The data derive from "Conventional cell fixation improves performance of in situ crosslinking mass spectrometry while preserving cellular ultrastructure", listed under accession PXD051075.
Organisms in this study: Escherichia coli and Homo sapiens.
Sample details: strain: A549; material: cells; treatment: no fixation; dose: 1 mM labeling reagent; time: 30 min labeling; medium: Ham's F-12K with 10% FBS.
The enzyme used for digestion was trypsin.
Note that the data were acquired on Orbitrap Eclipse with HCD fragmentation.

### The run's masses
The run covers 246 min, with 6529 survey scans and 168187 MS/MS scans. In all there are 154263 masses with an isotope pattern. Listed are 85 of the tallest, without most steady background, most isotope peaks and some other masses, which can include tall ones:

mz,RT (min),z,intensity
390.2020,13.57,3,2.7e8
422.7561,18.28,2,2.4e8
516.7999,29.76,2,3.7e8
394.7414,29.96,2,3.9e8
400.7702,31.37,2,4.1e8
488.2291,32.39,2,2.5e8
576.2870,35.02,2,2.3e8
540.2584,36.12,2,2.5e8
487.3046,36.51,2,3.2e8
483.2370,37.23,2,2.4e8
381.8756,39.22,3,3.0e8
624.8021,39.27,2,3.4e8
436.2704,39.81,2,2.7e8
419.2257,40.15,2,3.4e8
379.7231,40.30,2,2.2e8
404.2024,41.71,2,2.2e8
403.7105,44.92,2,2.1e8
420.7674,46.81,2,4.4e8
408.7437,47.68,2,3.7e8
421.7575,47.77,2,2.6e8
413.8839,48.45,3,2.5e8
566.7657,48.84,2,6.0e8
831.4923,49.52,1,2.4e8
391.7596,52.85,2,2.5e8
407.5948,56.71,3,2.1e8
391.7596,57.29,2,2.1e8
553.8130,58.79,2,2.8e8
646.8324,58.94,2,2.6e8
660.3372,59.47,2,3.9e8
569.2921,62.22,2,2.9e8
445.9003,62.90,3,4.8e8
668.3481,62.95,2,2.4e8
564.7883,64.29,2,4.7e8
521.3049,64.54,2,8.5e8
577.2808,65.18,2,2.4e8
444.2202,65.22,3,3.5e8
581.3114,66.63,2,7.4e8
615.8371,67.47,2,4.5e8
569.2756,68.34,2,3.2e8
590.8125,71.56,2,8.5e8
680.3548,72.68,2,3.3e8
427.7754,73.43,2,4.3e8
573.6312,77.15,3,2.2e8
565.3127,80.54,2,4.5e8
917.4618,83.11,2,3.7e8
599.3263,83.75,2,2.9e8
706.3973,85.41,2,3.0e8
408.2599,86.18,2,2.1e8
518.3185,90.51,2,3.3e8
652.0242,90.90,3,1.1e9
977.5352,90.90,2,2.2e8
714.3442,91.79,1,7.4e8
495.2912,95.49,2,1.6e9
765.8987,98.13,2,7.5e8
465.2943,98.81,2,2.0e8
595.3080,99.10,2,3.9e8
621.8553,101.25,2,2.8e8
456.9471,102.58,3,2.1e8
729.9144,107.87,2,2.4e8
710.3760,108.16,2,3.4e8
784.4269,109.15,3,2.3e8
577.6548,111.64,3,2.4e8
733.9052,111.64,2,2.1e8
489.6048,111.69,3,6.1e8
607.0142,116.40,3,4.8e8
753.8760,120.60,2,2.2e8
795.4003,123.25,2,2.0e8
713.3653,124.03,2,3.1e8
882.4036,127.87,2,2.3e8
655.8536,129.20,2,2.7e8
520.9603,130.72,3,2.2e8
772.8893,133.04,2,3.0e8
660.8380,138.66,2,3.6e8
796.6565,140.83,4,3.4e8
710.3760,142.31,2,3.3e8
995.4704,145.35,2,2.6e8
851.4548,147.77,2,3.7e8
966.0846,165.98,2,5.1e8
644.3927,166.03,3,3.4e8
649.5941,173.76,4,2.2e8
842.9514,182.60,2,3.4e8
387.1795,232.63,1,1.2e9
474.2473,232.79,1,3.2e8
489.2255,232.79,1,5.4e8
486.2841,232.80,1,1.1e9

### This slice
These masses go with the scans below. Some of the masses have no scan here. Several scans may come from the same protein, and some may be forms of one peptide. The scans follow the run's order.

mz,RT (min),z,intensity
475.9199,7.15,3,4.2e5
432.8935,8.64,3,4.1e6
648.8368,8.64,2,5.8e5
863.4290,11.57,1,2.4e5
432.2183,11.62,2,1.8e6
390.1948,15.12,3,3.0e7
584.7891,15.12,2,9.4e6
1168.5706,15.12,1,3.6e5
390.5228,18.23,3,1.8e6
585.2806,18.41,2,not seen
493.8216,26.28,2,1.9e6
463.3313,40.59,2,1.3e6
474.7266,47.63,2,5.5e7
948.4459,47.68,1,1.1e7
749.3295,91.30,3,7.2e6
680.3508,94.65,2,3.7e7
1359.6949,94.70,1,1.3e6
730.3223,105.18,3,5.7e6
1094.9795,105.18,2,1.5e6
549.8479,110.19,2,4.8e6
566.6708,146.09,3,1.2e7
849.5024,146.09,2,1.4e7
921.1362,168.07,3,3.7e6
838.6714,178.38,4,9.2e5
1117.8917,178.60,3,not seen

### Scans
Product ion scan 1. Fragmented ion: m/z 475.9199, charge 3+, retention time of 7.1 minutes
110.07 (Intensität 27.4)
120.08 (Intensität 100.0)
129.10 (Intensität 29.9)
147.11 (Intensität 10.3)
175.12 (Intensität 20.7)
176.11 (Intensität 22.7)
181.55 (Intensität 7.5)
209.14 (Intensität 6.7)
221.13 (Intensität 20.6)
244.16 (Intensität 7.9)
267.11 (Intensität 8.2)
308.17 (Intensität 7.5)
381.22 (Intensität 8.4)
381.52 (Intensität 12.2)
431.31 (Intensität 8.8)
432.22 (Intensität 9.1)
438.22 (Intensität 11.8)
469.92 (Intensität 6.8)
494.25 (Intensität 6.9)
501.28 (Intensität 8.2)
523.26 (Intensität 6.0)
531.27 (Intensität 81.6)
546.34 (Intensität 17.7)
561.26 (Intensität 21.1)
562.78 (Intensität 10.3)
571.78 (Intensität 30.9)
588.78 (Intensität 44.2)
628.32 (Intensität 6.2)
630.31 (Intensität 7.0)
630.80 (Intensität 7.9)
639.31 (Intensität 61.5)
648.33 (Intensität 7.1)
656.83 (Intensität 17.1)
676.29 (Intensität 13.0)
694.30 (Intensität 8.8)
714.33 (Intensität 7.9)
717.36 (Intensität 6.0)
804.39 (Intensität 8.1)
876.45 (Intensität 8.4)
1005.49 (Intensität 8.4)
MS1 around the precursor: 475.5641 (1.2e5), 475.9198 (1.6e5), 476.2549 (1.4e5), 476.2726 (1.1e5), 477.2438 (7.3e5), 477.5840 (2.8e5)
Best hit: LGIHEDSQN(+0.98)RKK
Certainty: 0.98
Peak annotations:
110.07 imm H
129.10 y1-H2O
147.11 y1
308.17 internal GIH
381.22 y6²⁺
381.52 y9³⁺
431.31 y3
438.22 y11³⁺
469.92 prec-H2O³⁺
494.25 y8-H2O²⁺
546.34 y4
562.78 y9-H2O²⁺
571.78 y9²⁺
628.32 y10²⁺
648.33 y11-NH3²⁺
656.83 y11²⁺
876.45 y7
1005.49 y8

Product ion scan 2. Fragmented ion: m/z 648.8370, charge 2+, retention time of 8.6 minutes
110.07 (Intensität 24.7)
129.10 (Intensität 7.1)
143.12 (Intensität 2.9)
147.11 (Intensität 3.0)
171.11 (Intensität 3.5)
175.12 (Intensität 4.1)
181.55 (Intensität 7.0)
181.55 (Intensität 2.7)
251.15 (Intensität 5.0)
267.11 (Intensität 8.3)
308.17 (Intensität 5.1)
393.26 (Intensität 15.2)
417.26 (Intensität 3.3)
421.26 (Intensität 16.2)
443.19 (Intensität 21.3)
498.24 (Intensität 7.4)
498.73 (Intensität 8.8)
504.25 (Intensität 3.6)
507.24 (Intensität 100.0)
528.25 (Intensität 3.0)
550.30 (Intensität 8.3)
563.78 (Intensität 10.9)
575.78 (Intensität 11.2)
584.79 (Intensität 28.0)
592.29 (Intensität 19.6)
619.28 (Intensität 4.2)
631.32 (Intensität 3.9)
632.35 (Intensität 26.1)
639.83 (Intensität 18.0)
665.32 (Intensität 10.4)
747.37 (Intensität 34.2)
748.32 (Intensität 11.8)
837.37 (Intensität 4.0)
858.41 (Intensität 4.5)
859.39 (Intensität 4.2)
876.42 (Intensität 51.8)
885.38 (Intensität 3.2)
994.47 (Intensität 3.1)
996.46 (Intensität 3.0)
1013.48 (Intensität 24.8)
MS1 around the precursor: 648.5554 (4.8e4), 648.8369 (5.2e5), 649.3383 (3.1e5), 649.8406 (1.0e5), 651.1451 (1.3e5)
Against scan 1, this peptide measures about 129.08 Da lighter. Shared peaks include scan 1's y1. Moved by the same mass, divided by the ion's charge: scan 1's y4 to 417.26 (y3 here), y7 to 747.37 (y6 here), y8 to 876.42 (y7 here), y9²⁺ to 507.24 (y8²⁺ here), y10²⁺ to 563.78 (y9²⁺ here).
Best hit: LGIHEDSQNRK
Certainty: 0.99
Peak annotations:
110.07 imm H
129.10 y1-H2O
143.12 a2
147.11 y1
171.11 b2
251.15 internal IH
267.11 internal HE
308.17 internal GIH
393.26 a4
417.26 y3
421.26 b4
498.24 y8-H2O²⁺
498.73 y8-NH3²⁺
507.24 y8²⁺
550.30 b5
563.78 y9²⁺
575.78 b10²⁺
592.29 y10²⁺
632.35 y5
639.83 prec-H2O²⁺
665.32 b6
747.37 y6
858.41 y7-H2O
859.39 y7-NH3
876.42 y7
994.47 b9
996.46 y8-NH3
1013.48 y8

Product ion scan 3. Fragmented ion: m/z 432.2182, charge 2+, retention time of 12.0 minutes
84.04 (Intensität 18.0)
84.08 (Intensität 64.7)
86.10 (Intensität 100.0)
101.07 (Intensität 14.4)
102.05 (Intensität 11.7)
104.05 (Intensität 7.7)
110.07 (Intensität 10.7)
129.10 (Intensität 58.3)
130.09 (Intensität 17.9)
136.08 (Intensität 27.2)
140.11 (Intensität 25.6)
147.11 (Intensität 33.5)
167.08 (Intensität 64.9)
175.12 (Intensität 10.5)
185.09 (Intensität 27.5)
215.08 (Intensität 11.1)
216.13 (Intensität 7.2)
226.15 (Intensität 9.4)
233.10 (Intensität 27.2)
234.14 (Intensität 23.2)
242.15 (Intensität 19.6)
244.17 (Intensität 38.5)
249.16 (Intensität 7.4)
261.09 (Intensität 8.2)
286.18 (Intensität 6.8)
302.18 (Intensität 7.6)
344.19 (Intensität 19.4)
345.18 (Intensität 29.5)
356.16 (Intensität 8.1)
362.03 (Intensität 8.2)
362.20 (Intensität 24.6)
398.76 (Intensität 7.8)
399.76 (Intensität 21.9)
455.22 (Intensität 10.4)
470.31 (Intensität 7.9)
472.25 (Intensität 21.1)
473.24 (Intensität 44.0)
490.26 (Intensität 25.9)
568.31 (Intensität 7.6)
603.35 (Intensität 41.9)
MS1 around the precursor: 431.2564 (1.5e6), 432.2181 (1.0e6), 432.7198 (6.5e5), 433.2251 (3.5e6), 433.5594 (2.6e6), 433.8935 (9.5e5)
Best hit: EMLQQSK
Certainty: 0.99
Peak annotations:
84.04 imm E-H2O
84.08 imm K-NH3
86.10 imm L/I
101.07 imm Q
102.05 a1
104.05 imm M
129.10 y1-H2O
130.09 y1-NH3
147.11 y1
216.13 y2-H2O
233.10 a2
234.14 y2
242.15 internal LQ
261.09 b2
302.18 y5²⁺
344.19 y3-H2O
345.18 y3-NH3
356.16 b3-H2O
362.20 y3
472.25 y4-H2O
473.24 y4-NH3
490.26 y4
603.35 y5

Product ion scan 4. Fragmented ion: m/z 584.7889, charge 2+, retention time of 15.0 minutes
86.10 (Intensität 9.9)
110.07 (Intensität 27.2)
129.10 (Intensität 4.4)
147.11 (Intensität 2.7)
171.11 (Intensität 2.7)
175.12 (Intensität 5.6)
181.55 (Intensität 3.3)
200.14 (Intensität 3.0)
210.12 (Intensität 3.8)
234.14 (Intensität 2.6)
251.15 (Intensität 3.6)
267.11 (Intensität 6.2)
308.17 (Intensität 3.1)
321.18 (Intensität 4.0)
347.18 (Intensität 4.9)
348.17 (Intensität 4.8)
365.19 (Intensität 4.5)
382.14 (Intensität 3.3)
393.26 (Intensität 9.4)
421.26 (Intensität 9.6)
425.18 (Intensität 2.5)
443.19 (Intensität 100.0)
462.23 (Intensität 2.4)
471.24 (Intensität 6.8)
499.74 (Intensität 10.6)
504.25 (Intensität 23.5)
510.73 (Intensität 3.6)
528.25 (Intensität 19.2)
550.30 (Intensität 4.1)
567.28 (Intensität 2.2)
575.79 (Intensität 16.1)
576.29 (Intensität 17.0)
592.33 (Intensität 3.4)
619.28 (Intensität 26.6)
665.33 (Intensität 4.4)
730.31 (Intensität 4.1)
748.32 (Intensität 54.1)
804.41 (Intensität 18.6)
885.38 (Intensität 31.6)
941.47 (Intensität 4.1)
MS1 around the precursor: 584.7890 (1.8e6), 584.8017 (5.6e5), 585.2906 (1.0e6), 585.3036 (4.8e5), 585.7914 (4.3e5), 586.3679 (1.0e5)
Relative to scan 2, this peptide measures about 128.10 Da lighter. Shared peaks include scan 2's b2, b4, b5 and b6. Moved by the same mass, divided by the ion's charge: that scan's y5 to 504.25 (y4 here), y6 to 619.28 (y5 here), y7 to 748.32 (y6 here), y8 to 885.38 (y7 here), y8²⁺ to 443.19 (y7²⁺ here).
Best hit: LGIHEDSQNR
Certainty: 0.99
Peak annotations:
86.10 imm L/I
110.07 imm H
171.11 b2
175.12 y1
251.15 internal IH
267.11 internal HE
308.17 internal GIH
382.14 internal HED
393.26 a4
421.26 b4
443.19 y7²⁺
499.74 y8²⁺
504.25 y4
528.25 y9²⁺
550.30 b5
619.28 y5
665.33 b6
730.31 y6-H2O
748.32 y6
885.38 y7
Probably co-isolated: QVHPDTGISSK (2+, m/z 584.80): y1 147.11, y2 234.14, y3 321.18, b3 365.19, y6 592.33, y8 804.41, y9 941.47

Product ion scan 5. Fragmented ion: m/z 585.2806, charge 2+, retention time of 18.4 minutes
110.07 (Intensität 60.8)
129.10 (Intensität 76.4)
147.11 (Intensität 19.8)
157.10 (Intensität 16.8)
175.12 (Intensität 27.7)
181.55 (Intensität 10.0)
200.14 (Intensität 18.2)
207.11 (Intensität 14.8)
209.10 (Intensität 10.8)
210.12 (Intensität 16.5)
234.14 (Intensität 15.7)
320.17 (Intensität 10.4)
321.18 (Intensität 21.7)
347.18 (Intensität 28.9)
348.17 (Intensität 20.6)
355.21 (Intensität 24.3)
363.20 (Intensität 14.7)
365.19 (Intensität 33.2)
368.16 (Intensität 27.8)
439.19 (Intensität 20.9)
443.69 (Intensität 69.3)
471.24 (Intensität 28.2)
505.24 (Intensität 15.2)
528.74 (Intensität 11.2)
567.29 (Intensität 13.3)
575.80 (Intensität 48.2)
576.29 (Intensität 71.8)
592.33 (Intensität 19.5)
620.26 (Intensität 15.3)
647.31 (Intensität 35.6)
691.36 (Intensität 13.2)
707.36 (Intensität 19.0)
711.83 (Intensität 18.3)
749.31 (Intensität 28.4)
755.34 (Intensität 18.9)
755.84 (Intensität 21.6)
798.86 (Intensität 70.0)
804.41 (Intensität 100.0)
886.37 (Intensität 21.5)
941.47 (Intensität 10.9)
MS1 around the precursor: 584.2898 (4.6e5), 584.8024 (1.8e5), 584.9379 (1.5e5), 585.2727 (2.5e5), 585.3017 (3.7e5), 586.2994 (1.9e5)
Against scan 4, this peptide measures about 0.98 Da heavier. The peaks in common include that scan's y1. Moved by the same mass, divided by the ion's charge: that scan's y4 to 505.24, y5 to 620.26, y6 to 749.31, y7 to 886.37, y7²⁺ to 443.69.
Best hit: LGIHEDSQN(+0.98)R
Certainty: 0.80
Close rivals: LGIHEDSQ(+0.98)NR (prob. 0.15)
Too few site-determining ions to place the modification firmly.
Peak annotations for the first candidate:
110.07 imm H
175.12 y1
443.69 y7²⁺
505.24 y4
528.74 y9²⁺
620.26 y5
749.31 y6
886.37 y7

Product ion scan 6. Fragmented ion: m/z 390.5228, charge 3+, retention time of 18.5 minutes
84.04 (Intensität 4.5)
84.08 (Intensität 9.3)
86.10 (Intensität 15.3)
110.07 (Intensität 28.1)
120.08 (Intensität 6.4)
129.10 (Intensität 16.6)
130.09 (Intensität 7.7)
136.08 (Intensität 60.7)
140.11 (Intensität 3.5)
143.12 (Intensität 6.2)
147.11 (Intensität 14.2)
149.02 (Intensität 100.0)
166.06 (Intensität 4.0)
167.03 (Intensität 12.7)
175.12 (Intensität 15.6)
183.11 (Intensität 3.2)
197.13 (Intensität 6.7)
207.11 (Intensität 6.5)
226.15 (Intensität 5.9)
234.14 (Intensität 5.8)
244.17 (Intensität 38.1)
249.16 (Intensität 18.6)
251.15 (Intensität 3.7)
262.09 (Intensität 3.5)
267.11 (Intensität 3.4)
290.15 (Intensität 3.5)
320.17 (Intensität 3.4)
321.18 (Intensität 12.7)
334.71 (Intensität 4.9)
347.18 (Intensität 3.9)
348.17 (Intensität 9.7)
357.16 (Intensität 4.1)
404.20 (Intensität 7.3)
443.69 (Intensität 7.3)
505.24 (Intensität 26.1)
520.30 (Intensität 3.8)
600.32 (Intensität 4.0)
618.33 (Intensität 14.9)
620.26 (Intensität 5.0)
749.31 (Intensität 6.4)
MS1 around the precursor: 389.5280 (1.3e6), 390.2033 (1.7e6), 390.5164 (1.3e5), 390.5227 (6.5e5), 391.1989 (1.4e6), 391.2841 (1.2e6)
Compared with scan 4, this peptide measures about 0.98 Da heavier. The peaks in common include scan 4's y1. Shifted by that mass, divided by the ion's charge: scan 4's y5 to 620.26, y6 to 749.31, y7²⁺ to 443.69.
Best hit: LGIHEDSQN(+0.98)R
Certainty: 0.95
Peak annotations:
84.04 imm E-H2O
86.10 imm L/I
110.07 imm H
143.12 a2
175.12 y1
290.15 y2
443.69 y7²⁺
620.26 y5
749.31 y6

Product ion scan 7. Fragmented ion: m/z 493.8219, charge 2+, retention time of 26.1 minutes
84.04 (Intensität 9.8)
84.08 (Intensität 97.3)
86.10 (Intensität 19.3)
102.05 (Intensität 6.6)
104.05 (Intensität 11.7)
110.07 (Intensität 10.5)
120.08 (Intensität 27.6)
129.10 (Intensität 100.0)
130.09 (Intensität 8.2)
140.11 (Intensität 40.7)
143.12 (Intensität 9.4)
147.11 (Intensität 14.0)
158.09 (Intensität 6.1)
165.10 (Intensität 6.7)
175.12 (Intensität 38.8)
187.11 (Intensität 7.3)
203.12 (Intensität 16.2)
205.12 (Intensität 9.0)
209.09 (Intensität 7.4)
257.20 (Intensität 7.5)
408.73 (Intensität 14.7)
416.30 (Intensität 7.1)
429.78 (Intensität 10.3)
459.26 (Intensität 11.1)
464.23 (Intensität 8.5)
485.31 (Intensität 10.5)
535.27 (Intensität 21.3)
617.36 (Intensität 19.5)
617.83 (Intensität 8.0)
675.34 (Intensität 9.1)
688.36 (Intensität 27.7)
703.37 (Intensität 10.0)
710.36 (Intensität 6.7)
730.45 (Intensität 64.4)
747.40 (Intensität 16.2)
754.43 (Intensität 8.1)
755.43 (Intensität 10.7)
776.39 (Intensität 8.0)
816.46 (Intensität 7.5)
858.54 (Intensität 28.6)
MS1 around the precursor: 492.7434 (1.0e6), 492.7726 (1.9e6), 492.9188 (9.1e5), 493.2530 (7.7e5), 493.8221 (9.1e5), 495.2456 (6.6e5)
Best hit: KKLSELLR
Certainty: 0.99
Peak annotations:
84.04 imm E-H2O
84.08 imm K-NH3
86.10 imm L/I
102.05 imm E
158.09 y1-NH3
175.12 y1
257.20 b2
429.78 y7²⁺
485.31 prec-NH3²⁺
617.36 y5
730.45 y6
858.54 y7

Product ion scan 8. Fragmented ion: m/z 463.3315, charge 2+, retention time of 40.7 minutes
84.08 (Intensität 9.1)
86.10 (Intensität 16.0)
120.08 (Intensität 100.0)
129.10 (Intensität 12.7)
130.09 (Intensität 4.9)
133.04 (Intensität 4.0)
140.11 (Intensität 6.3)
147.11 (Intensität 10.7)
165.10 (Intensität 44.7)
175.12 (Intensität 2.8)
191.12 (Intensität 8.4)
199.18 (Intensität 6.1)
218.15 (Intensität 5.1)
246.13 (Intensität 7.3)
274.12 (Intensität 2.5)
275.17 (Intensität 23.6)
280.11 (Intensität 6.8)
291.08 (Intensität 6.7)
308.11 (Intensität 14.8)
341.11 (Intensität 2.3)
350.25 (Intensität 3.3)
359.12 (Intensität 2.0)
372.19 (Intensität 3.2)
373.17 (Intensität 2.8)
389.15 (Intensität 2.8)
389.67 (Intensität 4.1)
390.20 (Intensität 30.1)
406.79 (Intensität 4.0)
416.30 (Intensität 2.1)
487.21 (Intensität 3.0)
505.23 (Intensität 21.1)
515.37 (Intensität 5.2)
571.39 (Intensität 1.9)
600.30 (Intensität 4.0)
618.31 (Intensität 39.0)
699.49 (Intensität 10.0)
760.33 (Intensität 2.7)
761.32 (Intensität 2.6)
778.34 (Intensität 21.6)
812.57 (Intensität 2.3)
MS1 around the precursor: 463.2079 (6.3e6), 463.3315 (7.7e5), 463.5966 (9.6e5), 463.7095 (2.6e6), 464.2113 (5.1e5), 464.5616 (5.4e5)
Best hit: ILK(+56.03)VIRK
Certainty: 0.20
Close rivals: LLK(+56.03)VIRK (prob. 0.20)
These differ only by I and L, which have the same mass.
Peak annotations for the first candidate:
84.08 imm K-NH3
86.10 imm L/I
129.10 y1-H2O
130.09 y1-NH3
147.11 y1
199.18 a2
350.25 y5²⁺
406.79 y6²⁺
416.30 y3
515.37 y4
699.49 y5
812.57 y6

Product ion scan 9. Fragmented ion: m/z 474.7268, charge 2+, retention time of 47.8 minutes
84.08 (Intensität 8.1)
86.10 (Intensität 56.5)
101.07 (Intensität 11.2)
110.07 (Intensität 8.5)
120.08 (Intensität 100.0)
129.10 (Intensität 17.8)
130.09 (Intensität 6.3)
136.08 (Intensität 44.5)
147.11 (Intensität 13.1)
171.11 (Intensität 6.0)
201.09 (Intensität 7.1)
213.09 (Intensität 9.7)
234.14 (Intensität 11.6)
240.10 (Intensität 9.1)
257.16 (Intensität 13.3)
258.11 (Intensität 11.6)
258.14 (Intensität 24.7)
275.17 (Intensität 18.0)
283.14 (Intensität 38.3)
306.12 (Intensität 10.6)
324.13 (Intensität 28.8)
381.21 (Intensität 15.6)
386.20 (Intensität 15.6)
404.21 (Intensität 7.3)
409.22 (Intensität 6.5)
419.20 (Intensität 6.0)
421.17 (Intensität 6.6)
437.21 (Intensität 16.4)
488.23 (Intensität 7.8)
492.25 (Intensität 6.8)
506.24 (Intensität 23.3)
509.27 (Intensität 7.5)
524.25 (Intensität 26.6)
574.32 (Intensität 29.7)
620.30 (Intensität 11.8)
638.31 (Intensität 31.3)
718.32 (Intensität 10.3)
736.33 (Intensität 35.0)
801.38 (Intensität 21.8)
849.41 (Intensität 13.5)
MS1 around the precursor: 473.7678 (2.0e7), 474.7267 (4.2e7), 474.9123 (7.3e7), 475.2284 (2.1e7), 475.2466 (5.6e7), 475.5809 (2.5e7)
Best hit: FYEQFSK
Certainty: 0.99
Peak annotations:
84.08 imm K-NH3
101.07 imm Q
120.08 imm F
129.10 y1-H2O
130.09 y1-NH3
136.08 imm Y
147.11 y1
234.14 y2
240.10 internal EQ-H2O
258.11 internal EQ
283.14 a2
381.21 y3
421.17 internal YEQ
492.25 y4-NH3
509.27 y4
620.30 y5-H2O
638.31 y5
801.38 y6

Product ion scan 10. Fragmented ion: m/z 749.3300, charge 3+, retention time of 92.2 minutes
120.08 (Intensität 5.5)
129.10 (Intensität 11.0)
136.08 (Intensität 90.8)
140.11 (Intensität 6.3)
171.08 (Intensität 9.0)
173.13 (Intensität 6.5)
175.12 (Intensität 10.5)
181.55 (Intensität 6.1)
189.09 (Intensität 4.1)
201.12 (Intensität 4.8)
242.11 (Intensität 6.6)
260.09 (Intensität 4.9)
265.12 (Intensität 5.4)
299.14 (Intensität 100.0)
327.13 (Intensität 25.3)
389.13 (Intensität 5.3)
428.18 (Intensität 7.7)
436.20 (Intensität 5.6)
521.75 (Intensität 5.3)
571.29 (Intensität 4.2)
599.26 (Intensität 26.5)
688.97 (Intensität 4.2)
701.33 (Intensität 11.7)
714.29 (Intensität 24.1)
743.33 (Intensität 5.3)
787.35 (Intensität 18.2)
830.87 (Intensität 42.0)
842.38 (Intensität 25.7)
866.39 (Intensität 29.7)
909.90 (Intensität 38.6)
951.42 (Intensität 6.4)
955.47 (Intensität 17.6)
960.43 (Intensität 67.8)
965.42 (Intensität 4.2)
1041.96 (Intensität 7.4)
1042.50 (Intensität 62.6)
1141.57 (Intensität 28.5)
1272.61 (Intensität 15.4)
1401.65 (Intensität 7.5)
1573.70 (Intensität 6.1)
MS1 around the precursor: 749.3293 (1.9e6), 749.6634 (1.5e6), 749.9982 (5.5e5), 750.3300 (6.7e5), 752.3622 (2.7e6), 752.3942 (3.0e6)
Best hit: YYTSASGDEMVSLKDYC(+57.02)TR
Certainty: 0.99
Peak annotations:
136.08 imm Y
171.08 internal TS-H2O
173.13 internal SL-CO
175.12 y1
189.09 internal TS
201.12 internal SL
260.09 internal SGD
265.12 internal YT
299.14 a2
327.13 b2
389.13 internal SGDE
428.18 b3
436.20 y3
521.75 y8²⁺
571.29 y9²⁺
599.26 y4
701.33 y11²⁺
714.29 y5
743.33 prec-H2O³⁺
787.35 y13²⁺
830.87 y14²⁺
842.38 y6
866.39 y15²⁺
909.90 y16²⁺
951.42 y17-H2O²⁺
955.47 y7
960.43 y17²⁺
1041.96 y18²⁺
1042.50 y8
1141.57 y9
1272.61 y10
1401.65 y11
1573.70 y13

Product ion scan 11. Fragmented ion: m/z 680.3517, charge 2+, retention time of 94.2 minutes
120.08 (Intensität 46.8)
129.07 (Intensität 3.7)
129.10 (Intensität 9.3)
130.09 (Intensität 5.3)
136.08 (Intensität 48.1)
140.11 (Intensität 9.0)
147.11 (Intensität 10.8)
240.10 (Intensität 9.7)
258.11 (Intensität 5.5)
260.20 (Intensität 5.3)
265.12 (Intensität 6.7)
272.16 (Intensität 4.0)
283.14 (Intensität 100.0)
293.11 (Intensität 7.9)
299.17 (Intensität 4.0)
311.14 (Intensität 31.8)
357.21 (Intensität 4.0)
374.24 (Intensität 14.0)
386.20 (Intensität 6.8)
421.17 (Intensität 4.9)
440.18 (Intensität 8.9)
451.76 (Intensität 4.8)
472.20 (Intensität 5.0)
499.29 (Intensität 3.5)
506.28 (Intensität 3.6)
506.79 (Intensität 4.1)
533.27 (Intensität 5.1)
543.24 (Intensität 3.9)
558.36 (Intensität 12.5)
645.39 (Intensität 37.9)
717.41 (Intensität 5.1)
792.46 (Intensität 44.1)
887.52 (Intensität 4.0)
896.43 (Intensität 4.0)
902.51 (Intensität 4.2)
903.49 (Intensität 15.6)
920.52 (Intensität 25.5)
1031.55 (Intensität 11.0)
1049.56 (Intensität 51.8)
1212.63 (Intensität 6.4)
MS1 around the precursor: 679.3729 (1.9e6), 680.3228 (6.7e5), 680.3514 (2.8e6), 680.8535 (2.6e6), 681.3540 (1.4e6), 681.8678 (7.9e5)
Against scan 9, the neutral mass is about 411.25 Da heavier. Shared peaks include that scan's y1. Shifted by that mass: that scan's y2 to 645.39 (y5 here), y3 to 792.46 (y6 here), y4 to 920.52 (y7 here), y5 to 1049.56 (y8 here), y6 to 1212.63 (y9 here).
Best hit: FYEQFSK(+56.03)NIK
Certainty: 0.90
Peak annotations:
120.08 imm F
129.10 y1-H2O
130.09 y1-NH3
136.08 imm Y
147.11 y1
240.10 internal EQ-H2O
258.11 internal EQ
260.20 y2
265.12 internal YE-CO
272.16 internal SK(+56.03)
283.14 a2
293.11 internal YE
299.17 internal K(+56.03)N
311.14 b2
357.21 y3-NH3
374.24 y3
386.20 internal SK(+56.03)N
421.17 internal YEQ
440.18 b3
451.76 y7-H2O²⁺
499.29 internal SK(+56.03)NI
533.27 internal FSK(+56.03)N
558.36 y4
645.39 y5
792.46 y6
902.51 y7-H2O
903.49 y7-NH3
920.52 y7
1031.55 y8-H2O
1049.56 y8
1212.63 y9

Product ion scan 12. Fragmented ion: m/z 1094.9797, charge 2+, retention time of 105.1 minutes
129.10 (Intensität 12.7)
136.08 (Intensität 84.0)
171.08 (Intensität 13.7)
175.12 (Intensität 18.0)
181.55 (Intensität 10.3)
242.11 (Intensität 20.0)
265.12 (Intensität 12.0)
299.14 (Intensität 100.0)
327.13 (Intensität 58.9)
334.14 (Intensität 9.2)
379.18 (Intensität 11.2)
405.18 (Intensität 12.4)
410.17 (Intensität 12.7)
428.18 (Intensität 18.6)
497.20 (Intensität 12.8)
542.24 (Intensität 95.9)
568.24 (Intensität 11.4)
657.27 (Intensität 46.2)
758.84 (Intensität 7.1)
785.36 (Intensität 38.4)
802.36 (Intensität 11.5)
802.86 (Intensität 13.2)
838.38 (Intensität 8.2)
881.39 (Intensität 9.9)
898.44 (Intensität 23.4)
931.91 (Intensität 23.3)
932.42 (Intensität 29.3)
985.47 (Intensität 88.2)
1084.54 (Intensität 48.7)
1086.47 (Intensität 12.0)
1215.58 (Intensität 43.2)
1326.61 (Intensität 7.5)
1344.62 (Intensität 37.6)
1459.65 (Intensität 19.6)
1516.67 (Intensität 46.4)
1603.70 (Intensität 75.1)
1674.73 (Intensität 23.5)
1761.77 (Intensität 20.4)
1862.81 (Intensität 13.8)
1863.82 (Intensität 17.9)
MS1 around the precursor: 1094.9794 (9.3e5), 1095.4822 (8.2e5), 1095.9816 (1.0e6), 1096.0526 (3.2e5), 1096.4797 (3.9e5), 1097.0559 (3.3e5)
Against scan 10, the neutral mass is about 57.02 Da lighter. Recurring here: scan 10's b2, b3 and y1. Moved by the same mass: that scan's y3 to 379.18, y4 to 542.24, y5 to 657.27, y6 to 785.36, y7 to 898.44.
Best hit: YYTSASGDEMVSLKDYCTR
Certainty: 0.99
Peak annotations:
136.08 imm Y
175.12 y1
265.12 internal YT
299.14 a2
327.13 b2
379.18 y3
410.17 b3-H2O
428.18 b3
497.20 b4-H2O
542.24 y4
568.24 b5-H2O
657.27 y5
758.84 y13²⁺
785.36 y6
802.36 y14²⁺
802.86 y14²⁺+i
881.39 y16²⁺
898.44 y7
931.91 y17²⁺
932.42 y17²⁺+i
985.47 y8
1084.54 y9
1086.47 prec-NH3²⁺
1215.58 y10
1326.61 y11-H2O
1344.62 y11
1459.65 y12
1516.67 y13
1603.70 y14
1674.73 y15
1761.77 y16
1862.81 y17
1863.82 y17+i

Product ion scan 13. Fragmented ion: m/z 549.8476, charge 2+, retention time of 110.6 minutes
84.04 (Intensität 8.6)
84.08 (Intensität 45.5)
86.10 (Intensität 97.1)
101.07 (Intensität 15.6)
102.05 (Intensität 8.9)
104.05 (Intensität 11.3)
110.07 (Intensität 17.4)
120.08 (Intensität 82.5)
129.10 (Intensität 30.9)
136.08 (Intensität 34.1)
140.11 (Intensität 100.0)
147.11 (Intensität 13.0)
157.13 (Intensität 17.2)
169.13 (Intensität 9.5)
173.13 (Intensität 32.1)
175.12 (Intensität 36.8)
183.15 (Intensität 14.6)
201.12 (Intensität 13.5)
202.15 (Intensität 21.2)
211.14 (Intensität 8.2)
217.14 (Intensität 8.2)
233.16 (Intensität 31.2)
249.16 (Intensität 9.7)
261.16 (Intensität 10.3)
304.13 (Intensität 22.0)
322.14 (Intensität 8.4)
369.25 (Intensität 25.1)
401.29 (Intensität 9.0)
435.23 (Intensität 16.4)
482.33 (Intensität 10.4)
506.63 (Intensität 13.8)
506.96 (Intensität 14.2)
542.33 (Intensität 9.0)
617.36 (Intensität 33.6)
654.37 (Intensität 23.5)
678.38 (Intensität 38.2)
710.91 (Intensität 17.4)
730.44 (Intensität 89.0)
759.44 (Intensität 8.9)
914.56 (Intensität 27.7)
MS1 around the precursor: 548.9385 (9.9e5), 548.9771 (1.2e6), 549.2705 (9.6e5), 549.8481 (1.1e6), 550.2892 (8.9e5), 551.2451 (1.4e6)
Against scan 7, this peptide measures about 112.05 Da heavier. Recurring here: scan 7's y1, y5 and y6. Moved by the same mass: scan 7's b2 to 369.25.
Best hit: K(+56.03)K(+56.03)LSELLR
Certainty: 0.85
Peak annotations:
84.04 imm E-H2O
86.10 imm L/I
102.05 imm E
157.13 a1
175.12 y1
369.25 b2
401.29 y3
482.33 b3
617.36 y5
730.44 y6
914.56 y7

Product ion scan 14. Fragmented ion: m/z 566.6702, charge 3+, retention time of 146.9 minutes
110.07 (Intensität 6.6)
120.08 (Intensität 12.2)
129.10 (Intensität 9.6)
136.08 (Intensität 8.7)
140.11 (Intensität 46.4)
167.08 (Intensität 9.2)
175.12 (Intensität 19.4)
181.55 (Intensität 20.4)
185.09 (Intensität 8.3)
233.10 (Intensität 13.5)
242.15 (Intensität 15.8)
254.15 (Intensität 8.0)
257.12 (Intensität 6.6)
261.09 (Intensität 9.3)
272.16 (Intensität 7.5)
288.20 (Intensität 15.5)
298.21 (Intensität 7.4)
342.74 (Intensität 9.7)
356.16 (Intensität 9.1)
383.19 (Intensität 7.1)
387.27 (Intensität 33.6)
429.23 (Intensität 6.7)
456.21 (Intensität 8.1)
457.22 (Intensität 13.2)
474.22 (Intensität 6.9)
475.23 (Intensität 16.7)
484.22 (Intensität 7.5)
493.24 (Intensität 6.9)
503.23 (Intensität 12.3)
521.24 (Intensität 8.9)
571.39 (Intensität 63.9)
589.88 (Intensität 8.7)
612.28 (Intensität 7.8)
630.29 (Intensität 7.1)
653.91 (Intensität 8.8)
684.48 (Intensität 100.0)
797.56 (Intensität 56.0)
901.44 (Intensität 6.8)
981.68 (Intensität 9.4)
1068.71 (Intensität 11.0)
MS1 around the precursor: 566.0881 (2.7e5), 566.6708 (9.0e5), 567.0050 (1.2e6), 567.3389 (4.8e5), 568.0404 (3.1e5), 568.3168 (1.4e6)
Against scan 3, this peptide measures about 834.57 Da heavier. Recurring here: scan 3's b2. Moved by the same mass: that scan's y1 to 981.68 (y7 here), y2 to 1068.71 (y8 here).
Best hit: EMLQQSK(+56.03)ILK(+56.03)VIR
Certainty: 0.90
Peak annotations:
175.12 y1
233.10 a2
242.15 internal LQ
254.15 internal SK(+56.03)-H2O
257.12 internal QQ
261.09 b2
272.16 internal SK(+56.03)
288.20 y2
298.21 internal K(+56.03)I
342.74 y5²⁺
356.16 b3-H2O
387.27 y3
484.22 b4-H2O
571.39 y4
589.88 y9-H2O²⁺
612.28 b5-H2O
630.29 b5
653.91 y10-H2O²⁺
684.48 y5
797.56 y6
901.44 b7
981.68 y7
1068.71 y8

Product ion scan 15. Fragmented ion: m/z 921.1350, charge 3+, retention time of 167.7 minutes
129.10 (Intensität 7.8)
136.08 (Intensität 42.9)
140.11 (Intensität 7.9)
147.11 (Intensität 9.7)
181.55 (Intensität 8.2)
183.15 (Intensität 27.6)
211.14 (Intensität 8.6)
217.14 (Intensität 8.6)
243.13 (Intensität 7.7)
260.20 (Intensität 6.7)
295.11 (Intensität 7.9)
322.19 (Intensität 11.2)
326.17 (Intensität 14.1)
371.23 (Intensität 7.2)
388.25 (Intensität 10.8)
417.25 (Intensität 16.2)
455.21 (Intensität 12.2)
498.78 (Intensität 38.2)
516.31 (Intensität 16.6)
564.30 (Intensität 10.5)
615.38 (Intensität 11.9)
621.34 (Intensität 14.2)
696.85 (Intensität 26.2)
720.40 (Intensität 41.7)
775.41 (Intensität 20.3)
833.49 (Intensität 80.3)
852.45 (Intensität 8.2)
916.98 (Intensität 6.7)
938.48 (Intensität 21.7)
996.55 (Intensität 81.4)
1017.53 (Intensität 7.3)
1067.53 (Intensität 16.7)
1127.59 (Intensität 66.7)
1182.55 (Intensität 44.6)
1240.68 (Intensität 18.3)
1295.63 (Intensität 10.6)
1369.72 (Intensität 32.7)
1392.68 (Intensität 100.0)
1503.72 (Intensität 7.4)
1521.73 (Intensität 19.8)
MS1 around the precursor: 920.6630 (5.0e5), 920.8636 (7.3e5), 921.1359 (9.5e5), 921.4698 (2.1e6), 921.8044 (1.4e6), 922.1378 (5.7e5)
Best hit: K(+56.03)HGLEVIYMIEPIDEYC(+57.02)VQQLK
Certainty: 0.75
Close rivals: (+56.03)-KHGLEVIYMIEPIDEYC(+57.02)VQQLK (prob. 0.15)
Too few site-determining ions to place the modification firmly.
Peak annotations for the first candidate:
129.10 y1-H2O
136.08 imm Y
147.11 y1
183.15 internal PI-CO
211.14 internal PI
243.13 internal LE
260.20 y2
295.11 internal YM
322.19 b2
326.17 internal PID
371.23 y3-NH3
388.25 y3
417.25 b7²⁺
455.21 internal EPID
498.78 b8²⁺
516.31 y4
564.30 b9²⁺
615.38 y5
621.34 b5
696.85 y11²⁺
720.40 b6
775.41 y6
833.49 b7
938.48 y7
996.55 b8
1127.59 b9
1182.55 y9
1240.68 b10
1295.63 y10
1369.72 b11
1392.68 y11
1503.72 y12-H2O
1521.73 y12

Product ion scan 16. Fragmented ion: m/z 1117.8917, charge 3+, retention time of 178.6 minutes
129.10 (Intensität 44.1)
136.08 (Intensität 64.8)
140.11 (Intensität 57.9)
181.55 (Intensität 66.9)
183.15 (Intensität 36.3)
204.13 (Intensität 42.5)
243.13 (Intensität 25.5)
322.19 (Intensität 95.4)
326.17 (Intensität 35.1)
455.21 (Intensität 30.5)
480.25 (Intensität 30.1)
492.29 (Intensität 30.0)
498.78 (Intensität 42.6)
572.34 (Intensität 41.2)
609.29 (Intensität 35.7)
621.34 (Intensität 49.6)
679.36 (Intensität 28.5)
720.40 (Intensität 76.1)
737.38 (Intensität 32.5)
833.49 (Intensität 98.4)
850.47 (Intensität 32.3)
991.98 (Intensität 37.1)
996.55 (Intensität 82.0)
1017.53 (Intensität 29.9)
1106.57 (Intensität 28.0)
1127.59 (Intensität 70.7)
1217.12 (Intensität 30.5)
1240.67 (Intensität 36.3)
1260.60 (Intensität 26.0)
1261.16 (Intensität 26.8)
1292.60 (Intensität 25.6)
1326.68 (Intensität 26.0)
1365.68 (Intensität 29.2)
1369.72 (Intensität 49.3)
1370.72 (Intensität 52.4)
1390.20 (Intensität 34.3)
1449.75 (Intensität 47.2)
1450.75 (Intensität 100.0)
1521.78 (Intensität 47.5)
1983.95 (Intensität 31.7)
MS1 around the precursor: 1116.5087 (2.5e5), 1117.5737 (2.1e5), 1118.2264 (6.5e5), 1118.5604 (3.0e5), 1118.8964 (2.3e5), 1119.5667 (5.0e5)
Best hit: K(+56.03)HGLEVIYMIEPIDEYC(+57.02)VQQLKEFEGK
Certainty: 0.90
Peak annotations:
129.10 y1-H2O
136.08 imm Y
204.13 y2
243.13 internal LE
322.19 b2
326.17 internal PID
455.21 internal EPID
480.25 y4
492.29 b4
498.78 b8²⁺
609.29 y5
621.34 b5
720.40 b6
737.38 y6
833.49 b7
850.47 y7
991.98 y16²⁺
996.55 b8
1106.57 y9
1127.59 b9
1240.67 b10
1365.68 y11
1369.72 b11
1370.72 b11+i
1449.75 b12-NH3

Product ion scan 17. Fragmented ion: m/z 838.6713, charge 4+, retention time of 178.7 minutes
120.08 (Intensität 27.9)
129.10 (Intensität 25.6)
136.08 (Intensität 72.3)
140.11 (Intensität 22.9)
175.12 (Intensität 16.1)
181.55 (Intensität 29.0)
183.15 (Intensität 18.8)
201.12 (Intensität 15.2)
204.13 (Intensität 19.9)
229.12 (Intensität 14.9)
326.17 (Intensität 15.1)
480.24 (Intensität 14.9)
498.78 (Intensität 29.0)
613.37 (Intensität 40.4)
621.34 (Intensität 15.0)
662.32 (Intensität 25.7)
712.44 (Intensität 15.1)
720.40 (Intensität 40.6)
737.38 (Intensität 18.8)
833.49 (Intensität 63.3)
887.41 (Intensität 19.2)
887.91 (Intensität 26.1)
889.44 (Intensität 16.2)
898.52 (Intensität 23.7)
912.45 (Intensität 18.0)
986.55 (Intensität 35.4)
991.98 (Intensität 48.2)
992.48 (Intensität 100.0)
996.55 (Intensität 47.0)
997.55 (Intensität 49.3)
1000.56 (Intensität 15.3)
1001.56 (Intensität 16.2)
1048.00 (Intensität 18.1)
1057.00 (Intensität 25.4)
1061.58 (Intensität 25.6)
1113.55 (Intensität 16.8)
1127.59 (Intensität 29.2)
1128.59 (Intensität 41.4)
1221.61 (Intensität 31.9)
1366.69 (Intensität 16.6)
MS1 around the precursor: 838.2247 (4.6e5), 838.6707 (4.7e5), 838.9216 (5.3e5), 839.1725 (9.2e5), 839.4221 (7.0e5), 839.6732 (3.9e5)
Best hit: K(+56.03)HGLEVIYMIEPIDEYC(+57.02)VQQLKEFEGK
Certainty: 0.40
Peak annotations:
120.08 imm F
129.10 y1-H2O
136.08 imm Y
204.13 y2
326.17 internal PID
480.24 y4
498.78 b8²⁺
621.34 b5
720.40 b6
737.38 y6
833.49 b7
991.98 y16²⁺
992.48 y16²⁺+i
996.55 b8
997.55 b8+i
1127.59 b9

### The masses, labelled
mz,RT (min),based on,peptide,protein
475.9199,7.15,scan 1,LGIHEDSQN(+0.98)RKK,HSP90AA1
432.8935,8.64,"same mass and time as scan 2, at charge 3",LGIHEDSQNRK,HSP90AA1
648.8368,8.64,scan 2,LGIHEDSQNRK,HSP90AA1
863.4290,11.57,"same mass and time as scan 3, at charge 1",EMLQQSK,HSP90AA1 (or a close relative)
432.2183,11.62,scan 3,EMLQQSK,HSP90AA1 (or a close relative)
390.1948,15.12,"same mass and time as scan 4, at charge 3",LGIHEDSQNR,HSP90AA1
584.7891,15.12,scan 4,LGIHEDSQNR,HSP90AA1
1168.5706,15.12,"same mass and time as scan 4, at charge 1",LGIHEDSQNR,HSP90AA1
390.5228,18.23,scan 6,LGIHEDSQN(+0.98)R,HSP90AA1
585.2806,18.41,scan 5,LGIHEDSQN(+0.98)R (site uncertain),HSP90AA1
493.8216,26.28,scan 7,KKLSELLR,HSP90AA1
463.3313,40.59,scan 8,ILK(+56.03)VIRK (only a guess),"HSP90AA1 (or a close relative), if the peptide is right"
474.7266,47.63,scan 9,FYEQFSK,HSP90AA1
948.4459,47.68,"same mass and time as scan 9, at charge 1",FYEQFSK,HSP90AA1
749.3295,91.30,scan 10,YYTSASGDEMVSLKDYC(+57.02)TR,HSP90AA1
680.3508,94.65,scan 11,FYEQFSK(+56.03)NIK,HSP90AA1
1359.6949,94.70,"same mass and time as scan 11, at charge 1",FYEQFSK(+56.03)NIK,HSP90AA1
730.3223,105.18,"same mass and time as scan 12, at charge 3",YYTSASGDEMVSLKDYCTR,HSP90AA1
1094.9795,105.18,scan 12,YYTSASGDEMVSLKDYCTR,HSP90AA1
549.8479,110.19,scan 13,K(+56.03)K(+56.03)LSELLR,HSP90AA1
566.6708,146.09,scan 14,EMLQQSK(+56.03)ILK(+56.03)VIR,HSP90AA1 (or a close relative)
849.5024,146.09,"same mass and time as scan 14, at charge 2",EMLQQSK(+56.03)ILK(+56.03)VIR,HSP90AA1 (or a close relative)
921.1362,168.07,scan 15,K(+56.03)HGLEVIYMIEPIDEYC(+57.02)VQQLK (site uncertain),HSP90AA1
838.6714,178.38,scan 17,K(+56.03)HGLEVIYMIEPIDEYC(+57.02)VQQLKEFEGK (only a guess),"HSP90AA1, if the peptide is right"
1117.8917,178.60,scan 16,K(+56.03)HGLEVIYMIEPIDEYC(+57.02)VQQLKEFEGK,HSP90AA1

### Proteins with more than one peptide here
- Scans 1, 2, 3, 4, 5, 6, 7, 9, 10, 11, 12, 13, 14, 15 and 16: 11 peptides of Heat shock protein HSP 90-alpha (HSP90AA1, P07900). These scans cover residues 401-413, 437-483 and 513-539 of its 732 residues. 2 of the peptides could also come from a close relative. Scans 8 and 17 may belong here too.